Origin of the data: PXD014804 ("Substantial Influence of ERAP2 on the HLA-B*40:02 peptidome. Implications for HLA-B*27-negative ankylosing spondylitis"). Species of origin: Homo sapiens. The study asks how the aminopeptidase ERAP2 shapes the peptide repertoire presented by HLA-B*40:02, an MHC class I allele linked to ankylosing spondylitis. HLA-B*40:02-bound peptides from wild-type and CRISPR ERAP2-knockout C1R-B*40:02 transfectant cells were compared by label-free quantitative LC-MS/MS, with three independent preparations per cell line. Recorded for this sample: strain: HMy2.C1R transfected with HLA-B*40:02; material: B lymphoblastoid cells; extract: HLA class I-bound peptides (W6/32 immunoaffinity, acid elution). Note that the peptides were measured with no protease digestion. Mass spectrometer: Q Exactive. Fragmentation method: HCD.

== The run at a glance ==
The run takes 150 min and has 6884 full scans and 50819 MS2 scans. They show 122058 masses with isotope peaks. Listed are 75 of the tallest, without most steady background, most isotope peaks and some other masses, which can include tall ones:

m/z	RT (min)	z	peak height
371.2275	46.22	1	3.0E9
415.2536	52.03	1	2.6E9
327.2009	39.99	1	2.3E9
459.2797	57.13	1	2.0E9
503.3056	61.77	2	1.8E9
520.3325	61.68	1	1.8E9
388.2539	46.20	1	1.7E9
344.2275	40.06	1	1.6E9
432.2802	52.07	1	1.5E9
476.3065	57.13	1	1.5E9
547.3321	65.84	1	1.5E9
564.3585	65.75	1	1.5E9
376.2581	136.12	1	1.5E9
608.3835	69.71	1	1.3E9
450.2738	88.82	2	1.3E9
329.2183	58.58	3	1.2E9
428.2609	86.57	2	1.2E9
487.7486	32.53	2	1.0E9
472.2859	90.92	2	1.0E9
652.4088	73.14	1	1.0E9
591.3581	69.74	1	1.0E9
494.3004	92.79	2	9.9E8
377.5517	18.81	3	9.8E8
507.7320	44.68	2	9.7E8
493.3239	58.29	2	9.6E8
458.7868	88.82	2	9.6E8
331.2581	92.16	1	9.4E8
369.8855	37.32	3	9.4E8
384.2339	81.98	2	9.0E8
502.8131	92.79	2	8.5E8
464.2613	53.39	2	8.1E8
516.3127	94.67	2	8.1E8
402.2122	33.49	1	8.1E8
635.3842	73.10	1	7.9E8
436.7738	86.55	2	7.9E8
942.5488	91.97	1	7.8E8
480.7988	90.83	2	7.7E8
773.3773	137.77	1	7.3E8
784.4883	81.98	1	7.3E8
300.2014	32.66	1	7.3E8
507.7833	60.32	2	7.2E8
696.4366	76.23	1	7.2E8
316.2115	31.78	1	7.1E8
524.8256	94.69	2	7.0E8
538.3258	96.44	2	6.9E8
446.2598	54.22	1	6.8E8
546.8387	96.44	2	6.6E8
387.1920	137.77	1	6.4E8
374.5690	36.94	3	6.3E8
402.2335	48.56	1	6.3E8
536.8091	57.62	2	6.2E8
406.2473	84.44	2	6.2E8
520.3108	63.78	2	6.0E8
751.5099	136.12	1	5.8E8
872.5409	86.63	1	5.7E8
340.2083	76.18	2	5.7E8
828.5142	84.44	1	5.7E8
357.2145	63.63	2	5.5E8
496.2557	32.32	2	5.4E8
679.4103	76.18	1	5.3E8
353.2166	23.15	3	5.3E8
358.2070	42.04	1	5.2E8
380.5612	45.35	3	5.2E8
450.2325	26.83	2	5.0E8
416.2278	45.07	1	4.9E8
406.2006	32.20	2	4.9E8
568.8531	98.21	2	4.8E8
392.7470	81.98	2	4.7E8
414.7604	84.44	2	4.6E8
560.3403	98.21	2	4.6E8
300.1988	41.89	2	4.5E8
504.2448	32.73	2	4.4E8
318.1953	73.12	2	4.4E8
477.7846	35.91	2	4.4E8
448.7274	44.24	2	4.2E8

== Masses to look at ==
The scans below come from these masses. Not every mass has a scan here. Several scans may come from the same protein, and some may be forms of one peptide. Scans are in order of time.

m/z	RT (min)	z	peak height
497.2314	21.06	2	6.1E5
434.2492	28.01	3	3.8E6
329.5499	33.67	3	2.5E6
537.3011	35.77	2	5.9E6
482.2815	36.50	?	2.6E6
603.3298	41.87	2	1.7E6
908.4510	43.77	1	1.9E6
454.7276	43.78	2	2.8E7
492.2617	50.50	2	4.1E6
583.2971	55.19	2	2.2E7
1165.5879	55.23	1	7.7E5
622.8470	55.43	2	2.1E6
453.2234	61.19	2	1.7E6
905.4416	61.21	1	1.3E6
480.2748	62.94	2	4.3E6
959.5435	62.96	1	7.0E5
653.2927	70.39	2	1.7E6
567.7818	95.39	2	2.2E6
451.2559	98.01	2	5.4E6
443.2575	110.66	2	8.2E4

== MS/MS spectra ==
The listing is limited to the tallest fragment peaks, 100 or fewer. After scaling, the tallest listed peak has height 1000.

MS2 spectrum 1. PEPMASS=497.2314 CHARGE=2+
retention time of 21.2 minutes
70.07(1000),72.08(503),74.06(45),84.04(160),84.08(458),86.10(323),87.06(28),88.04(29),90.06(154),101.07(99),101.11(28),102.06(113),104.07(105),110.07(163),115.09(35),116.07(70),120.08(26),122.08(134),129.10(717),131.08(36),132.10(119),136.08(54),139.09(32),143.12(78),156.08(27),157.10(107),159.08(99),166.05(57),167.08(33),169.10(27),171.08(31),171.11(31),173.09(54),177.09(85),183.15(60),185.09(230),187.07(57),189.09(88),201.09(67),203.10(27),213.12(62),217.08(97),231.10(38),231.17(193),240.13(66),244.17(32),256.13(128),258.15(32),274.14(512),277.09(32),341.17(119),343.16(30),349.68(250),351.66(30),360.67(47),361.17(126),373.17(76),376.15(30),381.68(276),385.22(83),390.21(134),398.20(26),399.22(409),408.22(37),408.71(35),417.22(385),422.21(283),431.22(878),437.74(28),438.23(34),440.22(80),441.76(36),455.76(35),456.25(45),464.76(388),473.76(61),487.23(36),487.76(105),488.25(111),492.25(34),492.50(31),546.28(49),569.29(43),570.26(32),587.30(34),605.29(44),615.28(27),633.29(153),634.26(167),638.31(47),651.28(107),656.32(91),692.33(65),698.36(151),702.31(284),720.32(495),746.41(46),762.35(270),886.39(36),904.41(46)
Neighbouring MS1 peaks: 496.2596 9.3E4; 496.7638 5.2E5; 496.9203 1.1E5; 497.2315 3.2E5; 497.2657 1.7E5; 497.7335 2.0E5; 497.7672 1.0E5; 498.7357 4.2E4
Ranking: {"KEM(ox)EVSPSA": "near certain, 99%"}
From: Huntingtin (HTT, P42858)
Matched peaks: y1+ 90.06 | y2+ 177.09 | y3+ 274.14 | y4+ 361.17 | b2+ 258.15 | b5+ 633.29 | b6+ 720.32 | b6++ 360.67 | b8+ 904.41 | y2-H2O+ 159.08 | y3-H2O+ 256.13 | y4-H2O+ 343.16 | b2-H2O+ 240.13 | b5-CH4SO+ 569.29 | b5-H2O+ 615.28 | b6-CH4SO+ 656.32 | b6-H2O+ 702.31 | b6-H2O++ 351.66 | b8-H2O+ 886.39 | a1+ 101.11 | a5+ 605.29 | a6+ 692.33 | M(ox)EV internal 376.15 | immonium P 70.07 | immonium V 72.08 | immonium E-H2O 84.04 | immonium K-NH3 84.08 | immonium E 102.06

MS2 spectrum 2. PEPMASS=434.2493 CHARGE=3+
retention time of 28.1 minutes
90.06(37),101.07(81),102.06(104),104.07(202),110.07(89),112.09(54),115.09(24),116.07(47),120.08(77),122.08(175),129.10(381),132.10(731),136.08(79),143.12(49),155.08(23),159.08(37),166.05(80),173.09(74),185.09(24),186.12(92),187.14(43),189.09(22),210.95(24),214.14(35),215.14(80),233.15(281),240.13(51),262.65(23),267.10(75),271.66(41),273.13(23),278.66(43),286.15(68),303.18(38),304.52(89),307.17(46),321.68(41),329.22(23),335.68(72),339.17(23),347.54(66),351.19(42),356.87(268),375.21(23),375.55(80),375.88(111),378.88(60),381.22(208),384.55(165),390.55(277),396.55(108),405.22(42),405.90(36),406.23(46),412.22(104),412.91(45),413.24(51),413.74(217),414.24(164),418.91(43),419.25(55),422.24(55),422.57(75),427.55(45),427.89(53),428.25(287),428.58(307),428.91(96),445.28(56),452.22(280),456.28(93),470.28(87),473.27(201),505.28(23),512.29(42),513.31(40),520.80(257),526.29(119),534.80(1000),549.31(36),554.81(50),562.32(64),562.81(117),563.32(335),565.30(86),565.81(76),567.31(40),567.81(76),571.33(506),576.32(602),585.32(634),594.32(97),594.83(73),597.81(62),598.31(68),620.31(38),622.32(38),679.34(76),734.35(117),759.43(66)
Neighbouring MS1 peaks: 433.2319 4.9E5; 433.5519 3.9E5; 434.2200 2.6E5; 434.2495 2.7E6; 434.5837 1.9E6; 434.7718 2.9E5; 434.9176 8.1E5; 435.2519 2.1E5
Ranking: {"REKQQRIETL": "near certain, 99%"}
From: Centrosomal protein of 85 kDa (CEP85, Q6P2H3)
Matched peaks: y1+ 132.10 | y2+ 233.15 | y6+ 759.43 | b2+ 286.15 | b3+ 414.24 | b4++ 271.66 | b5++ 335.68 | b6++ 413.74 | b7++ 470.28 | b8++ 534.80 | b9++ 585.32 | y2-H2O+ 215.14 | b4-H2O++ 262.65 | b6-NH3++ 405.22 | b8-NH3++ 526.29 | b9-H2O++ 576.32 | precursor-H2O+++ 428.25 | precursor-NH3+++ 428.58 | immonium Q 101.07 | immonium E 102.06 | immonium R-NH3 112.09

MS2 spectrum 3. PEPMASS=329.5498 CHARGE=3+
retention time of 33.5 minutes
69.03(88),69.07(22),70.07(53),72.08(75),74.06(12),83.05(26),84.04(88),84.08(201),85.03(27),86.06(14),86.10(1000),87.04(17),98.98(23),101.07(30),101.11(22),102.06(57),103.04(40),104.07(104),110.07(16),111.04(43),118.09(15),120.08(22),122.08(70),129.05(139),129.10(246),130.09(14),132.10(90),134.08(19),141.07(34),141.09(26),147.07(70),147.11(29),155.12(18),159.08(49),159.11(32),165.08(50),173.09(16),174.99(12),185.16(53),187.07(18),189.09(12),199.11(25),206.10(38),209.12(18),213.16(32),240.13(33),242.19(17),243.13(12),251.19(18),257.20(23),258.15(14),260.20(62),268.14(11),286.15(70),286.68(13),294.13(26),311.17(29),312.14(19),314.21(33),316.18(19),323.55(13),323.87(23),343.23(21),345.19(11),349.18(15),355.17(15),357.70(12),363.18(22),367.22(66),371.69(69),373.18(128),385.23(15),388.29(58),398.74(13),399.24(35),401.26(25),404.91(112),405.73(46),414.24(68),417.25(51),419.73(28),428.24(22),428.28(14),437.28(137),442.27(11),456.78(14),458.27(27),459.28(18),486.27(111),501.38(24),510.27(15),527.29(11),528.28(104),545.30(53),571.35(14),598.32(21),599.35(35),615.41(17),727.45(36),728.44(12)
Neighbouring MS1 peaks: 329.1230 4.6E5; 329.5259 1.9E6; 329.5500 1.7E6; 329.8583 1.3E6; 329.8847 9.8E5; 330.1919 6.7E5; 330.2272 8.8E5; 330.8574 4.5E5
Ranking: {"RESLIKKI": "very likely, 95%"}
From: Src kinase-associated phosphoprotein 2 (SKAP2, O75563)
Matched peaks: y1+ 132.10 | y2+ 260.20 | y3+ 388.29 | y4+ 501.38 | y4++ 251.19 | b2+ 286.15 | b3+ 373.18 | b4+ 486.27 | b5+ 599.35 | b7++ 428.28 | y2-H2O+ 242.19 | b2-H2O+ 268.14 | b3-H2O+ 355.17 | a3+ 345.19 | a4+ 458.27 | precursor-H2O+++ 323.55 | precursor-NH3+++ 323.87 | immonium E-H2O 84.04 | immonium K-NH3 84.08 | immonium L/I 86.10 | immonium K 101.11 | immonium E 102.06

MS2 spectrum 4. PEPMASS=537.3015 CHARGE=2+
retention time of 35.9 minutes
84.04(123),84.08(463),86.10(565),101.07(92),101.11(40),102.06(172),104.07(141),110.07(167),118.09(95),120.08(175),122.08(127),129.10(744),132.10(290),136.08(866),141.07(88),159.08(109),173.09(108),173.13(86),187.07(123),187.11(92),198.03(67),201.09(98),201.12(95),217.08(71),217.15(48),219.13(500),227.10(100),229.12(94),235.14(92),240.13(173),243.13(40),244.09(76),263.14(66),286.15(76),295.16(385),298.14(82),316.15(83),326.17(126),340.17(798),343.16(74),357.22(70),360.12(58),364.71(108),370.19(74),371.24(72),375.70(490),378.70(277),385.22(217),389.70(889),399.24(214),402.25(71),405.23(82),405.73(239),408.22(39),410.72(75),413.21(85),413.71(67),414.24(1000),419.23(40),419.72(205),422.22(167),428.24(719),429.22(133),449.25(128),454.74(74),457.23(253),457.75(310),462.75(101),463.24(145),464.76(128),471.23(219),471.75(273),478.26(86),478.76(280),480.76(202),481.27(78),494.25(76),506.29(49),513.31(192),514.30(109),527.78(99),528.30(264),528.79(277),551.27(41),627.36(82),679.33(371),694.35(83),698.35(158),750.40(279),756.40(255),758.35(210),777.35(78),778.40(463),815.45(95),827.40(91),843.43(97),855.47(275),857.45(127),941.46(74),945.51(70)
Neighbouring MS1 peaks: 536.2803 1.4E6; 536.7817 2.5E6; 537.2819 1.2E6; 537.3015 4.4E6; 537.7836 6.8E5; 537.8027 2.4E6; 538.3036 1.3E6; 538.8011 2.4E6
Ranking: {"REVKNEVSL": "very likely, 95%"}
From: Elongator complex protein 1 (ELP1, O95163)
Matched peaks: y1+ 132.10 | y2+ 219.13 | b2+ 286.15 | b3+ 385.22 | b4+ 513.31 | b5+ 627.36 | b6+ 756.40 | b6++ 378.70 | b7+ 855.47 | b7++ 428.24 | b8++ 471.75 | y2-H2O+ 201.12 | b6-NH3++ 370.19 | b7-H2O++ 419.23 | b7-NH3++ 419.72 | b8-H2O++ 462.75 | b8-NH3++ 463.24 | a3+ 357.22 | precursor-H2O++ 528.30 | precursor-NH3++ 528.79 | EVS-H2O internal 298.14 | EVS internal 316.15 | NEV internal 343.16 | immonium E-H2O 84.04 | immonium K-NH3 84.08 | immonium L/I 86.10 | immonium K 101.11 | immonium E 102.06

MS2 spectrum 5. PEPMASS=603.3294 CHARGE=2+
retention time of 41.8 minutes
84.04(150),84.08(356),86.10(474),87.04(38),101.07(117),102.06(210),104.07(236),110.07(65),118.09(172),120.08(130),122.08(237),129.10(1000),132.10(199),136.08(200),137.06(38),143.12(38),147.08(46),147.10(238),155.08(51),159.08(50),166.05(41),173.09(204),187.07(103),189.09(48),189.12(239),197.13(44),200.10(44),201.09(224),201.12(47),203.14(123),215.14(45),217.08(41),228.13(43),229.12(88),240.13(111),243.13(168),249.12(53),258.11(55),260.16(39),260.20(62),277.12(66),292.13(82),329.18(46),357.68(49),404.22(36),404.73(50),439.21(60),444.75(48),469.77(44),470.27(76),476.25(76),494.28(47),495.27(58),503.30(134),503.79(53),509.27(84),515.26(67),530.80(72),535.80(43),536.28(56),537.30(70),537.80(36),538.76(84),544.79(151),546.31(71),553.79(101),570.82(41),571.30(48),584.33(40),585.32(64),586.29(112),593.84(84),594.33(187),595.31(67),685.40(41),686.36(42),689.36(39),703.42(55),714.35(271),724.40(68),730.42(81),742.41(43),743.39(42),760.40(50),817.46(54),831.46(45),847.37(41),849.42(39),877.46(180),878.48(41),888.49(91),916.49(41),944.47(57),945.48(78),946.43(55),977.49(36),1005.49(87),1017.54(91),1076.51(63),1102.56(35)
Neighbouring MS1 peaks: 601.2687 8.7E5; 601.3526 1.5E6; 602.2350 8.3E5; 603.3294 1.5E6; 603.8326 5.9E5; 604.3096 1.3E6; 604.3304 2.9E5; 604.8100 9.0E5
Ranking: {"AEKFKVQGEAV": "near certain, 99%"}
From: Nascent polypeptide-associated complex subunit alpha (NACA, Q13765) (or a close relative)
Matched peaks: y1+ 118.09 | y2+ 189.12 | y7+ 730.42 | y8+ 877.46 | y9++ 503.30 | b2+ 201.09 | b3+ 329.18 | b4+ 476.25 | b6+ 703.42 | b7+ 831.46 | b8+ 888.49 | b8++ 444.75 | b9+ 1017.54 | b9++ 509.27 | b10++ 544.79 | y9-H2O++ 494.28 | b6-H2O+ 685.40 | b10-NH3++ 536.28 | a2+ 173.09 | precursor-H2O++ 594.33 | GEA internal 258.11 | immonium E-H2O 84.04 | immonium K-NH3 84.08 | immonium Q 101.07 | immonium E 102.06 | immonium F 120.08

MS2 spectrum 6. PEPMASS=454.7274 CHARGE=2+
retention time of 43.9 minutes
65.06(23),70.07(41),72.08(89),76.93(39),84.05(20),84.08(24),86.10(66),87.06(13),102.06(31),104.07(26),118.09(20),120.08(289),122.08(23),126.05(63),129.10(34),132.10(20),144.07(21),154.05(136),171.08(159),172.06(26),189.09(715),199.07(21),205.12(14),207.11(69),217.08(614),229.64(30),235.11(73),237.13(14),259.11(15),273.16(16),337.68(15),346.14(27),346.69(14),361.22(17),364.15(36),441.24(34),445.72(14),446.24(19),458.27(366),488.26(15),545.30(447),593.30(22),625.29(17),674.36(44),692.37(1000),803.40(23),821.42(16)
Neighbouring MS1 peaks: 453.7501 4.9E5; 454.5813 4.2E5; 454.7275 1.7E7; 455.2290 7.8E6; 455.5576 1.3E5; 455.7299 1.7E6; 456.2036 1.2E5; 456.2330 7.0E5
Ranking: {"SEFSPRSV": "near certain, 99%"}
From: Elongator complex protein 1 (ELP1, O95163)
Matched peaks: y1+ 118.09 | y2+ 205.12 | y3+ 361.22 | y4+ 458.27 | y4++ 229.64 | y5+ 545.30 | y5++ 273.16 | y6+ 692.37 | y6++ 346.69 | y7+ 821.42 | b2+ 217.08 | b3+ 364.15 | y4-NH3+ 441.24 | y6-H2O+ 674.36 | y6-H2O++ 337.68 | y7-H2O+ 803.40 | b2-H2O+ 199.07 | b3-H2O+ 346.14 | a2+ 189.09 | precursor-H2O++ 445.72 | FS-CO internal 207.11 | FS internal 235.11 | FSPR internal 488.26 | immonium P 70.07 | immonium V 72.08 | immonium E-H2O 84.05 | immonium E 102.06 | immonium F 120.08

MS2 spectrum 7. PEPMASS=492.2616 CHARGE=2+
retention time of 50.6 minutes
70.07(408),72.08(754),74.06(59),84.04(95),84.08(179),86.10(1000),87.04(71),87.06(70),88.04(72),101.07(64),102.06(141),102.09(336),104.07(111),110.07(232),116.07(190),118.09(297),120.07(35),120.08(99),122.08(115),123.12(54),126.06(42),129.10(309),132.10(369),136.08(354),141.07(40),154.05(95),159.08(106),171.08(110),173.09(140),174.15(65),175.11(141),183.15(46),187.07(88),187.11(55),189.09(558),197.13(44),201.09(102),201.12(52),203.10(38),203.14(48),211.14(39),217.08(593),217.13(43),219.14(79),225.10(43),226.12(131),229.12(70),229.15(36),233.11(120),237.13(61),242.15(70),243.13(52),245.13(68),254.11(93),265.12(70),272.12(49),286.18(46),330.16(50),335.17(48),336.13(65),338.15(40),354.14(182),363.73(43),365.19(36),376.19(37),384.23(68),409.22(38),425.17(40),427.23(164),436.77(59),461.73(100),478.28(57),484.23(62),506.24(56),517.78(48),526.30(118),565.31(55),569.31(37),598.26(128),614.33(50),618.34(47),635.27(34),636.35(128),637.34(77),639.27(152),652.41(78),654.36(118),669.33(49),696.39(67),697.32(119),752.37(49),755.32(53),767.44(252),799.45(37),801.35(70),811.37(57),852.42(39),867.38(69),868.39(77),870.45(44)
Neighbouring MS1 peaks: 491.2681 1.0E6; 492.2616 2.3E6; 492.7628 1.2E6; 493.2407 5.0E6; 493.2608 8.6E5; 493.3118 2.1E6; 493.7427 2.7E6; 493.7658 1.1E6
Ranking: {"SELQVHSAL": "near certain, 99%"}
From: Centrosomal protein of 85 kDa (CEP85, Q6P2H3)
Matched peaks: y1+ 132.10 | y2+ 203.14 | y4+ 427.23 | y5+ 526.30 | y6+ 654.36 | y7+ 767.44 | y7++ 384.23 | b2+ 217.08 | b3+ 330.16 | b8+ 852.42 | y4-H2O+ 409.22 | y6-H2O+ 636.35 | y6-NH3+ 637.34 | a2+ 189.09 | QVH internal 365.19 | LQVH internal 478.28 | immonium V 72.08 | immonium E-H2O 84.04 | immonium L/I 86.10 | immonium Q 101.07 | immonium E 102.06 | immonium H 110.07

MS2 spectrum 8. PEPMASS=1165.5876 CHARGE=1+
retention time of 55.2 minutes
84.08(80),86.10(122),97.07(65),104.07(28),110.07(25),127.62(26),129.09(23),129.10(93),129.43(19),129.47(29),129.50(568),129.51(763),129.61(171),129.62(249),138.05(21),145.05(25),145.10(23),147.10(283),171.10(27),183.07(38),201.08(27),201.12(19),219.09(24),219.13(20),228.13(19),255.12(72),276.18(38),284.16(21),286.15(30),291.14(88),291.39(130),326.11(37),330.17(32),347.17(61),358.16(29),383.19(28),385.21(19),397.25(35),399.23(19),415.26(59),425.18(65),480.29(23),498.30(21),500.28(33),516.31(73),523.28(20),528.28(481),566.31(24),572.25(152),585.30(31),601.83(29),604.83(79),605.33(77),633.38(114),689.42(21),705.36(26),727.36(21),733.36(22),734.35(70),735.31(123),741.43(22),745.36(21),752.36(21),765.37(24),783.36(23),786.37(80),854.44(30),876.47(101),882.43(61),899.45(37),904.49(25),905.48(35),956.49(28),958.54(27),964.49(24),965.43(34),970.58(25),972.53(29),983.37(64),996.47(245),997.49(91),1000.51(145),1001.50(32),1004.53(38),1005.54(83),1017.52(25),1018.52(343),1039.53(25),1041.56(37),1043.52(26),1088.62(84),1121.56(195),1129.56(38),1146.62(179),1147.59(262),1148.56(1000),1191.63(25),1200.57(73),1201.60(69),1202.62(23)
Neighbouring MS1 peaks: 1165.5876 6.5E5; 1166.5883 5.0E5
Ranking: {"REIEGSQVTF": "near certain, 98%"}
From: Di-N-acetylchitobiase (CTBS, Q01459)
Matched peaks: b2+ 286.15 | b3+ 399.23 | b4+ 528.28 | b5+ 585.30 | b8+ 899.45 | b9+ 1000.51 | b7-NH3+ 783.36 | b8-NH3+ 882.43 | a4+ 500.28 | precursor-H2O+ 1147.59 | precursor-NH3+ 1148.56 | immonium L/I 86.10

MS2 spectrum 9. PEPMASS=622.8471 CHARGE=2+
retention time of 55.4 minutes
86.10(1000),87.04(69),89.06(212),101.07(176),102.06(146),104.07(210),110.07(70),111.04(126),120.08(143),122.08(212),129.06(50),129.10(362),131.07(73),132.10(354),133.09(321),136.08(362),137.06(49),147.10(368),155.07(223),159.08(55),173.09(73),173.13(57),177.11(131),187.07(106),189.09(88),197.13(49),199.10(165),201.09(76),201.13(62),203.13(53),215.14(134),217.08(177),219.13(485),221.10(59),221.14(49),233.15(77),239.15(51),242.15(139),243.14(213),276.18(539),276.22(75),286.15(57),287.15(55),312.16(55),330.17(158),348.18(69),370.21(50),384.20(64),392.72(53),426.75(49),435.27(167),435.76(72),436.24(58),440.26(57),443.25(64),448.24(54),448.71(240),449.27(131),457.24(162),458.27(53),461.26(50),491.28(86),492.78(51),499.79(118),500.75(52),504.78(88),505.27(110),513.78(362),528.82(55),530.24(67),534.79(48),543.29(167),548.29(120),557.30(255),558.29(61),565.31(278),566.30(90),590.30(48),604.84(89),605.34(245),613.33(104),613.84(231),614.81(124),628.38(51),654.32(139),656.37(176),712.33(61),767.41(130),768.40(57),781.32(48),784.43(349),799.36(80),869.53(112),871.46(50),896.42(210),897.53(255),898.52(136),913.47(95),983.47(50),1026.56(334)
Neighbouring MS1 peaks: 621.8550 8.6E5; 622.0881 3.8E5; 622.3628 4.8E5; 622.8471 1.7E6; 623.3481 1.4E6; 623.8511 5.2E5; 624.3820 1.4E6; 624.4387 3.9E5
Ranking: {"REKEIQLESL": "near certain, 99%"}
From: Centrosomal protein of 85 kDa (CEP85, Q6P2H3)
Matched peaks: y1+ 132.10 | y2+ 219.13 | y3+ 348.18 | y4+ 461.26 | b2+ 286.15 | b4+ 543.29 | b5+ 656.37 | b6+ 784.43 | b6++ 392.72 | b7++ 449.27 | b8+ 1026.56 | b8++ 513.78 | b9++ 557.30 | y2-H2O+ 201.13 | y3-H2O+ 330.17 | y4-H2O+ 443.25 | b6-NH3+ 767.41 | b6-NH3++ 384.20 | b7-H2O++ 440.26 | b8-H2O++ 504.78 | b8-NH3++ 505.27 | b9-H2O++ 548.29 | precursor-H2O++ 613.84 | immonium L/I 86.10 | immonium Q 101.07 | immonium E 102.06

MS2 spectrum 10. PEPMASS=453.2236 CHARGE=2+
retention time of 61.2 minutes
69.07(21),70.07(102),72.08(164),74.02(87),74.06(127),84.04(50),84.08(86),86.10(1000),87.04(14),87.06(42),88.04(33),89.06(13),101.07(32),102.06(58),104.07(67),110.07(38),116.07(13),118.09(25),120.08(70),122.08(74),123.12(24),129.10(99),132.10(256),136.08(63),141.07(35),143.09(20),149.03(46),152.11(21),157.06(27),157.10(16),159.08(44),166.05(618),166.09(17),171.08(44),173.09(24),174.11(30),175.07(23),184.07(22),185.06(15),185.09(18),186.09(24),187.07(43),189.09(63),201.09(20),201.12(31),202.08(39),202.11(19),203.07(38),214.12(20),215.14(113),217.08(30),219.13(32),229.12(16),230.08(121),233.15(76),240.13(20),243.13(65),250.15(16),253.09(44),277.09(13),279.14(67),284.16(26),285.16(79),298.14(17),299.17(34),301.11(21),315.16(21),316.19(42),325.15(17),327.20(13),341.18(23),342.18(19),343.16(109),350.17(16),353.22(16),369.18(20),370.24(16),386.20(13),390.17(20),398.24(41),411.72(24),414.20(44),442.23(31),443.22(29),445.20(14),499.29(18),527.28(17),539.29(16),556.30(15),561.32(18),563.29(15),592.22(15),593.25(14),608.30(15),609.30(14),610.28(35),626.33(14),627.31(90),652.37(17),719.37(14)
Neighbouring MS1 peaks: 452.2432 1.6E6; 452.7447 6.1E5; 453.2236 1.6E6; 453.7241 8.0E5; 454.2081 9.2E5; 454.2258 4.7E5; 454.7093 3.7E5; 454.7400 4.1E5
Ranking: {"NDIVNAIM(ox)": "near certain, 99%"}
From: Nascent polypeptide-associated complex subunit alpha (NACA, Q13765) (or a close relative)
Matched peaks: y1+ 166.05 | y2+ 279.14 | y3+ 350.17 | y5+ 563.29 | b2+ 230.08 | b3+ 343.16 | b4+ 442.23 | b6+ 627.31 | y1-CH4SO+ 102.06 | y2-CH4SO+ 215.14 | y5-CH4SO+ 499.29 | b3-H2O+ 325.15 | b6-H2O+ 609.30 | b6-NH3+ 610.28 | a1+ 87.06 | a2+ 202.08 | a3+ 315.16 | NA internal 186.09 | DI-CO internal 201.12 | VN internal 214.12 | DI internal 229.12 | VNA internal 285.16 | NAI internal 299.17 | IVN internal 327.20 | IVNA internal 398.24 | immonium V 72.08 | immonium L/I 86.10 | immonium D 88.04

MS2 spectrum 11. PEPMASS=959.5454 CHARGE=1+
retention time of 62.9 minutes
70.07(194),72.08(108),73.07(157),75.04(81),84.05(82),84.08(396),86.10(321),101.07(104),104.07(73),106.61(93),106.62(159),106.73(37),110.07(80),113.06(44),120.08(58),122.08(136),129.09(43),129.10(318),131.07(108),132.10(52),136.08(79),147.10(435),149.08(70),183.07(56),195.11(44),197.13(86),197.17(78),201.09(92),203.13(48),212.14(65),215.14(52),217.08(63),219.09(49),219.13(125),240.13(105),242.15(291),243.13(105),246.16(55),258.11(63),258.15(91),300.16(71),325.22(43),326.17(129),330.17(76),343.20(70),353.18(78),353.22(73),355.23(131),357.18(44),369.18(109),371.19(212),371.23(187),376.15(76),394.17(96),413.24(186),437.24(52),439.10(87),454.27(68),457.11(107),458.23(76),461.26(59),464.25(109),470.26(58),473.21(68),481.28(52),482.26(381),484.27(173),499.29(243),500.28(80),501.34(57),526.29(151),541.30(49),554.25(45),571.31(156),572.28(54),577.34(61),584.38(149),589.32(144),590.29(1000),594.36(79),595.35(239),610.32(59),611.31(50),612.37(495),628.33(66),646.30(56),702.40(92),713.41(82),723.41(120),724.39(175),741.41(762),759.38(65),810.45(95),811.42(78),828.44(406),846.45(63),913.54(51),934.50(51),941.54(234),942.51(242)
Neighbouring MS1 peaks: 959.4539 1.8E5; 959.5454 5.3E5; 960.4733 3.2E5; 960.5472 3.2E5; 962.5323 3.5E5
Relative to scan 9, this peptide measures about 285.14 Da lighter. The peaks in common include scan 9's y1+, y2+ and y4+. Shifted by that mass: that scan's b4+ to 258.15 (b2+ here), b5+ to 371.23 (b3+ here), b6+ to 499.29 (b4+ here), b8+ to 741.41 (b6+ here).
Ranking: {"KEIQLESL": "near certain, 99%"}
From: Centrosomal protein of 85 kDa (CEP85, Q6P2H3)
Matched peaks: y1+ 132.10 | y2+ 219.13 | y4+ 461.26 | y5+ 589.32 | y6+ 702.40 | b2+ 258.15 | b3+ 371.23 | b4+ 499.29 | b5+ 612.37 | b6+ 741.41 | b7+ 828.44 | y3-H2O+ 330.17 | y5-H2O+ 571.31 | y5-NH3+ 572.28 | b4-H2O+ 481.28 | b4-NH3+ 482.26 | b5-H2O+ 594.36 | b5-NH3+ 595.35 | b6-H2O+ 723.41 | b6-NH3+ 724.39 | b7-H2O+ 810.45 | b7-NH3+ 811.42 | a5+ 584.38 | precursor-H2O+ 941.54 | precursor-NH3+ 942.51 | EIQ-H2O internal 353.18 | IQL internal 355.23 | EIQ internal 371.19 | QLES internal 458.23 | EIQL internal 484.27 | immonium E-H2O 84.05 | immonium K-NH3 84.08 | immonium L/I 86.10 | immonium Q 101.07

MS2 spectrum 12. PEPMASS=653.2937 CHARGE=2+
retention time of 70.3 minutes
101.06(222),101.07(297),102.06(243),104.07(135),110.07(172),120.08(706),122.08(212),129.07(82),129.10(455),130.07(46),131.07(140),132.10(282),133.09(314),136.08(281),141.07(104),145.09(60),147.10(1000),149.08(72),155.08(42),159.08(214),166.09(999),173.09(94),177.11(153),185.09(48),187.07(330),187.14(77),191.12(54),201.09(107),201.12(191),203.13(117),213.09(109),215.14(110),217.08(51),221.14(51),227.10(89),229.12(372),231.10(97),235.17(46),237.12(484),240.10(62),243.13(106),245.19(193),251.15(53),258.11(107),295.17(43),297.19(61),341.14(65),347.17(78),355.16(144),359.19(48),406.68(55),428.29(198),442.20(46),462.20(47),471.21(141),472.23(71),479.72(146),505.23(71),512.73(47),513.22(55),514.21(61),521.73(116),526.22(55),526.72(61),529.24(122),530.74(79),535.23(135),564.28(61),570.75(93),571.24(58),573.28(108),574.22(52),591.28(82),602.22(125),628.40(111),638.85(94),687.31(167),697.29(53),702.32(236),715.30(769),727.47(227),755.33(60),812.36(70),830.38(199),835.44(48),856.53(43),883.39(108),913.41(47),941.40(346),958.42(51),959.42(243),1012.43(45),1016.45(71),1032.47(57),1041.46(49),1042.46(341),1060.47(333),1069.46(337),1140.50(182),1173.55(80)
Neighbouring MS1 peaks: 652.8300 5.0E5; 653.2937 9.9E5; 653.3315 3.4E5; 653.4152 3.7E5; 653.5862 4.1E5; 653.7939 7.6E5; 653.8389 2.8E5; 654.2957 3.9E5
Ranking: {"GEYDHLPEQAF": "near certain, 99%"}
From: ATP synthase F(1) complex subunit beta, mitochondrial (ATP5F1B, P06576)
Matched peaks: y1+ 166.09 | y2+ 237.12 | y5+ 591.28 | b2+ 187.07 | b5+ 602.22 | b6+ 715.30 | b7+ 812.36 | b7++ 406.68 | b8+ 941.40 | b8++ 471.21 | b9+ 1069.46 | b9++ 535.23 | b10+ 1140.50 | b10++ 570.75 | y3-H2O+ 347.17 | b6-H2O+ 697.29 | b8-H2O++ 462.20 | b9-H2O++ 526.22 | b9-NH3++ 526.72 | a2+ 159.08 | a6+ 687.31 | a8+ 913.41 | a9+ 1041.46 | PEQ internal 355.16 | YDHL internal 529.24 | immonium Q 101.07 | immonium E 102.06 | immonium H 110.07 | immonium F 120.08 | immonium Y 136.08

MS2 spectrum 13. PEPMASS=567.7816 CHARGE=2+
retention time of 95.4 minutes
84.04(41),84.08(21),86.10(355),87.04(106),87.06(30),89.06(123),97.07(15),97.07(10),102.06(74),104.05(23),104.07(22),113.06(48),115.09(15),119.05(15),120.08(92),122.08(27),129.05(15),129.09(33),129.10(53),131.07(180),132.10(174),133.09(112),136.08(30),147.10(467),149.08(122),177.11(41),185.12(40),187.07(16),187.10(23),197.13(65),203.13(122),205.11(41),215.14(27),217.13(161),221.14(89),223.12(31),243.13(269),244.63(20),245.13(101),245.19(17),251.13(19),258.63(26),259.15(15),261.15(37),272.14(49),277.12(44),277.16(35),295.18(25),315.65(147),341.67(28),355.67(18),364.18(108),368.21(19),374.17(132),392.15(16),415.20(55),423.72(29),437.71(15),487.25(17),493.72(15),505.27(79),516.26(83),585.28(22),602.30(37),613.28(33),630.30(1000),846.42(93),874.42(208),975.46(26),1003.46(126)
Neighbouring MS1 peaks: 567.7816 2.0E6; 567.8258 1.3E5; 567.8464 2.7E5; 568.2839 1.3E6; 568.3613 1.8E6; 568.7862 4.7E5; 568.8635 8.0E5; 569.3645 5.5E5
Ranking: {"RDPFNPFEL": "near certain, 99%"}
From: Dipeptidyl peptidase 1 (CTSC, P53634)
Matched peaks: y1+ 132.10 | y2+ 261.15 | y4+ 505.27 | b2+ 272.14 | b4+ 516.26 | b4++ 258.63 | b5+ 630.30 | b5++ 315.65 | b6++ 364.18 | b7+ 874.42 | b7++ 437.71 | b8+ 1003.46 | y2-H2O+ 243.13 | y4-H2O+ 487.25 | b5-NH3+ 613.28 | b6-NH3++ 355.67 | b8-NH3++ 493.72 | a5+ 602.30 | a7+ 846.42 | a8+ 975.46 | PF-CO internal 217.13 | PF internal 245.13 | FE internal 277.12 | PFE internal 374.17 | immonium E-H2O 84.04 | immonium L/I 86.10 | immonium N 87.06 | immonium E 102.06 | immonium F 120.08

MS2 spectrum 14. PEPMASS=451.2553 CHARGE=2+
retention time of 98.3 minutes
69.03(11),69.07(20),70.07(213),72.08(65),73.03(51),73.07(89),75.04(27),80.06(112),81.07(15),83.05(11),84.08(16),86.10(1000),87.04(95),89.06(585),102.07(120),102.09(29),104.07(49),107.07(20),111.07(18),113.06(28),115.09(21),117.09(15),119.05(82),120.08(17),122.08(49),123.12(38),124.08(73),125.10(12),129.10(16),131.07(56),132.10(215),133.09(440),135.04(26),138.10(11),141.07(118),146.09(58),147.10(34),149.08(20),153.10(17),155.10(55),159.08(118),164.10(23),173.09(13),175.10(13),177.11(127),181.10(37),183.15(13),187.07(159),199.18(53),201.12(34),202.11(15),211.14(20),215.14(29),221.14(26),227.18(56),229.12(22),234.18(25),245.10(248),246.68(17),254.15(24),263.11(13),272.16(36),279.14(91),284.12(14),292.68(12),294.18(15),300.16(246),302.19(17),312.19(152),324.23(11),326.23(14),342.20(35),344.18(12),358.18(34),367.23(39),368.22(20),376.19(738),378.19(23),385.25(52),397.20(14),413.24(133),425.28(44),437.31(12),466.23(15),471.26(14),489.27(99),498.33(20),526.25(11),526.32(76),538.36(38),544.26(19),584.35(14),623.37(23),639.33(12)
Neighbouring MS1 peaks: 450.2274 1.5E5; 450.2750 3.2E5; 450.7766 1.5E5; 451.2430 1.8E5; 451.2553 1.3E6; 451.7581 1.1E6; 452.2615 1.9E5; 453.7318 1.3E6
Ranking: {"ADIILPM(ox)L": "near certain, 99%"}
From: Huntingtin (HTT, P42858)
Matched peaks: y1+ 132.10 | y2+ 279.14 | y3+ 376.19 | y4+ 489.27 | b2+ 187.07 | b3+ 300.16 | b4+ 413.24 | b5+ 526.32 | b6+ 623.37 | y2-CH4SO+ 215.14 | y3-CH4SO+ 312.19 | y3-H2O+ 358.18 | y4-CH4SO+ 425.28 | y4-H2O+ 471.26 | y5-CH4SO+ 538.36 | a2+ 159.08 | a3+ 272.16 | a4+ 385.25 | a5+ 498.33 | LP-CO internal 183.15 | II-CO internal 199.18 | DI-CO internal 201.12 | LP internal 211.14 | II internal 227.18 | DI internal 229.12 | PM(ox) internal 245.10 | ILP internal 324.23 | DII internal 342.20 | IILP internal 437.31 | immonium P 70.07 | immonium L/I 86.10

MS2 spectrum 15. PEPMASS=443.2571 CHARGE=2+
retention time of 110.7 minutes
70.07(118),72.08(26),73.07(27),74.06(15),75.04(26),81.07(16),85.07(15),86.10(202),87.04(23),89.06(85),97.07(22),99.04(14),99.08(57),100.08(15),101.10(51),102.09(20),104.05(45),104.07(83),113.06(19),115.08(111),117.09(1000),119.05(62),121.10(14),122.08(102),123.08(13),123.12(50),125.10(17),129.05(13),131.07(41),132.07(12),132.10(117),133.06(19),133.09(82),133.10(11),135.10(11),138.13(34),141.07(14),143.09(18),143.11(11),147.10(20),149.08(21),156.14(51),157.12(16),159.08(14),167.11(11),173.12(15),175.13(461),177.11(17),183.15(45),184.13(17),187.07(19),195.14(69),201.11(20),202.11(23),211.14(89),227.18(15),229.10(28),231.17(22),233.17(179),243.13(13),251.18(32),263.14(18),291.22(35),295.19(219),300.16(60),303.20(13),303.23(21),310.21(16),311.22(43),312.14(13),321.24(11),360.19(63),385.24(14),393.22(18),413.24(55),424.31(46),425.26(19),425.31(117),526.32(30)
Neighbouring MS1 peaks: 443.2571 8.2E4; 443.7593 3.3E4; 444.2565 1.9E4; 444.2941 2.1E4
Relative to scan 14, the neutral mass is about 16.00 Da lighter. Shared peaks include that scan's b2+, b3+, b4+, b5+ and y1+. Moved by the same mass: scan 14's y2+ to 263.14, y3+ to 360.19.
Ranking: {"ADIILPML": "near certain, 98%"}
From: Huntingtin (HTT, P42858)
Matched peaks: y1+ 132.10 | y2+ 263.14 | y3+ 360.19 | b2+ 187.07 | b3+ 300.16 | b4+ 413.24 | b5+ 526.32 | a2+ 159.08 | a4+ 385.24 | immonium P 70.07 | immonium L/I 86.10 | immonium M 104.05

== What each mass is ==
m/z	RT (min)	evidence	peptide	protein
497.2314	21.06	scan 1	KEM(ox)EVSPSA	HTT
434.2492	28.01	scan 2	REKQQRIETL	CEP85
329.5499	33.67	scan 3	RESLIKKI	SKAP2
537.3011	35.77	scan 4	REVKNEVSL	ELP1
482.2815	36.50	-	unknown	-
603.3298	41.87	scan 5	AEKFKVQGEAV	NACA (or a close relative)
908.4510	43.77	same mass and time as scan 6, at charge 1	SEFSPRSV	ELP1
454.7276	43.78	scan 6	SEFSPRSV	ELP1
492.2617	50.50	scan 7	SELQVHSAL	CEP85
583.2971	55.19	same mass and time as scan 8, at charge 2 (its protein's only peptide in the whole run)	REIEGSQVTF	CTBS (rests on one peptide)
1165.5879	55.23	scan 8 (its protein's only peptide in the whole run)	REIEGSQVTF	CTBS (rests on one peptide)
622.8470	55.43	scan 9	REKEIQLESL	CEP85
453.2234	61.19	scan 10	NDIVNAIM(ox)	NACA (or a close relative)
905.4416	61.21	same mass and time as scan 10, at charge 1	NDIVNAIM(ox)	NACA (or a close relative)
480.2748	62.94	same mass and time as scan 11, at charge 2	KEIQLESL	CEP85
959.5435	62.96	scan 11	KEIQLESL	CEP85
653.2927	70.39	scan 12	GEYDHLPEQAF	ATP5F1B
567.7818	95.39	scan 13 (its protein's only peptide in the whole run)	RDPFNPFEL	CTSC (rests on one peptide)
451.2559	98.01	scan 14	ADIILPM(ox)L	HTT
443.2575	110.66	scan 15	ADIILPML	HTT

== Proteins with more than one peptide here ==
- Scans 1, 14 and 15: 2 peptides of Huntingtin (HTT, P42858). These scans cover residues 343-351 and 1611-1618 of its 3142 residues.
- Scans 2, 7, 9 and 11: 4 peptides of Centrosomal protein of 85 kDa (CEP85, Q6P2H3). These scans cover residues 361-369, 470-479 and 528-537 of its 762 residues.
- Scans 4 and 6: 2 peptides of Elongator complex protein 1 (ELP1, O95163). These scans cover residues 49-57 and 520-527 of its 1332 residues.
- Scans 5 and 10: 2 peptides of Nascent polypeptide-associated complex subunit alpha (NACA, Q13765). These scans cover residues 140-150 and 204-211 of its 215 residues. Each could also come from a close relative.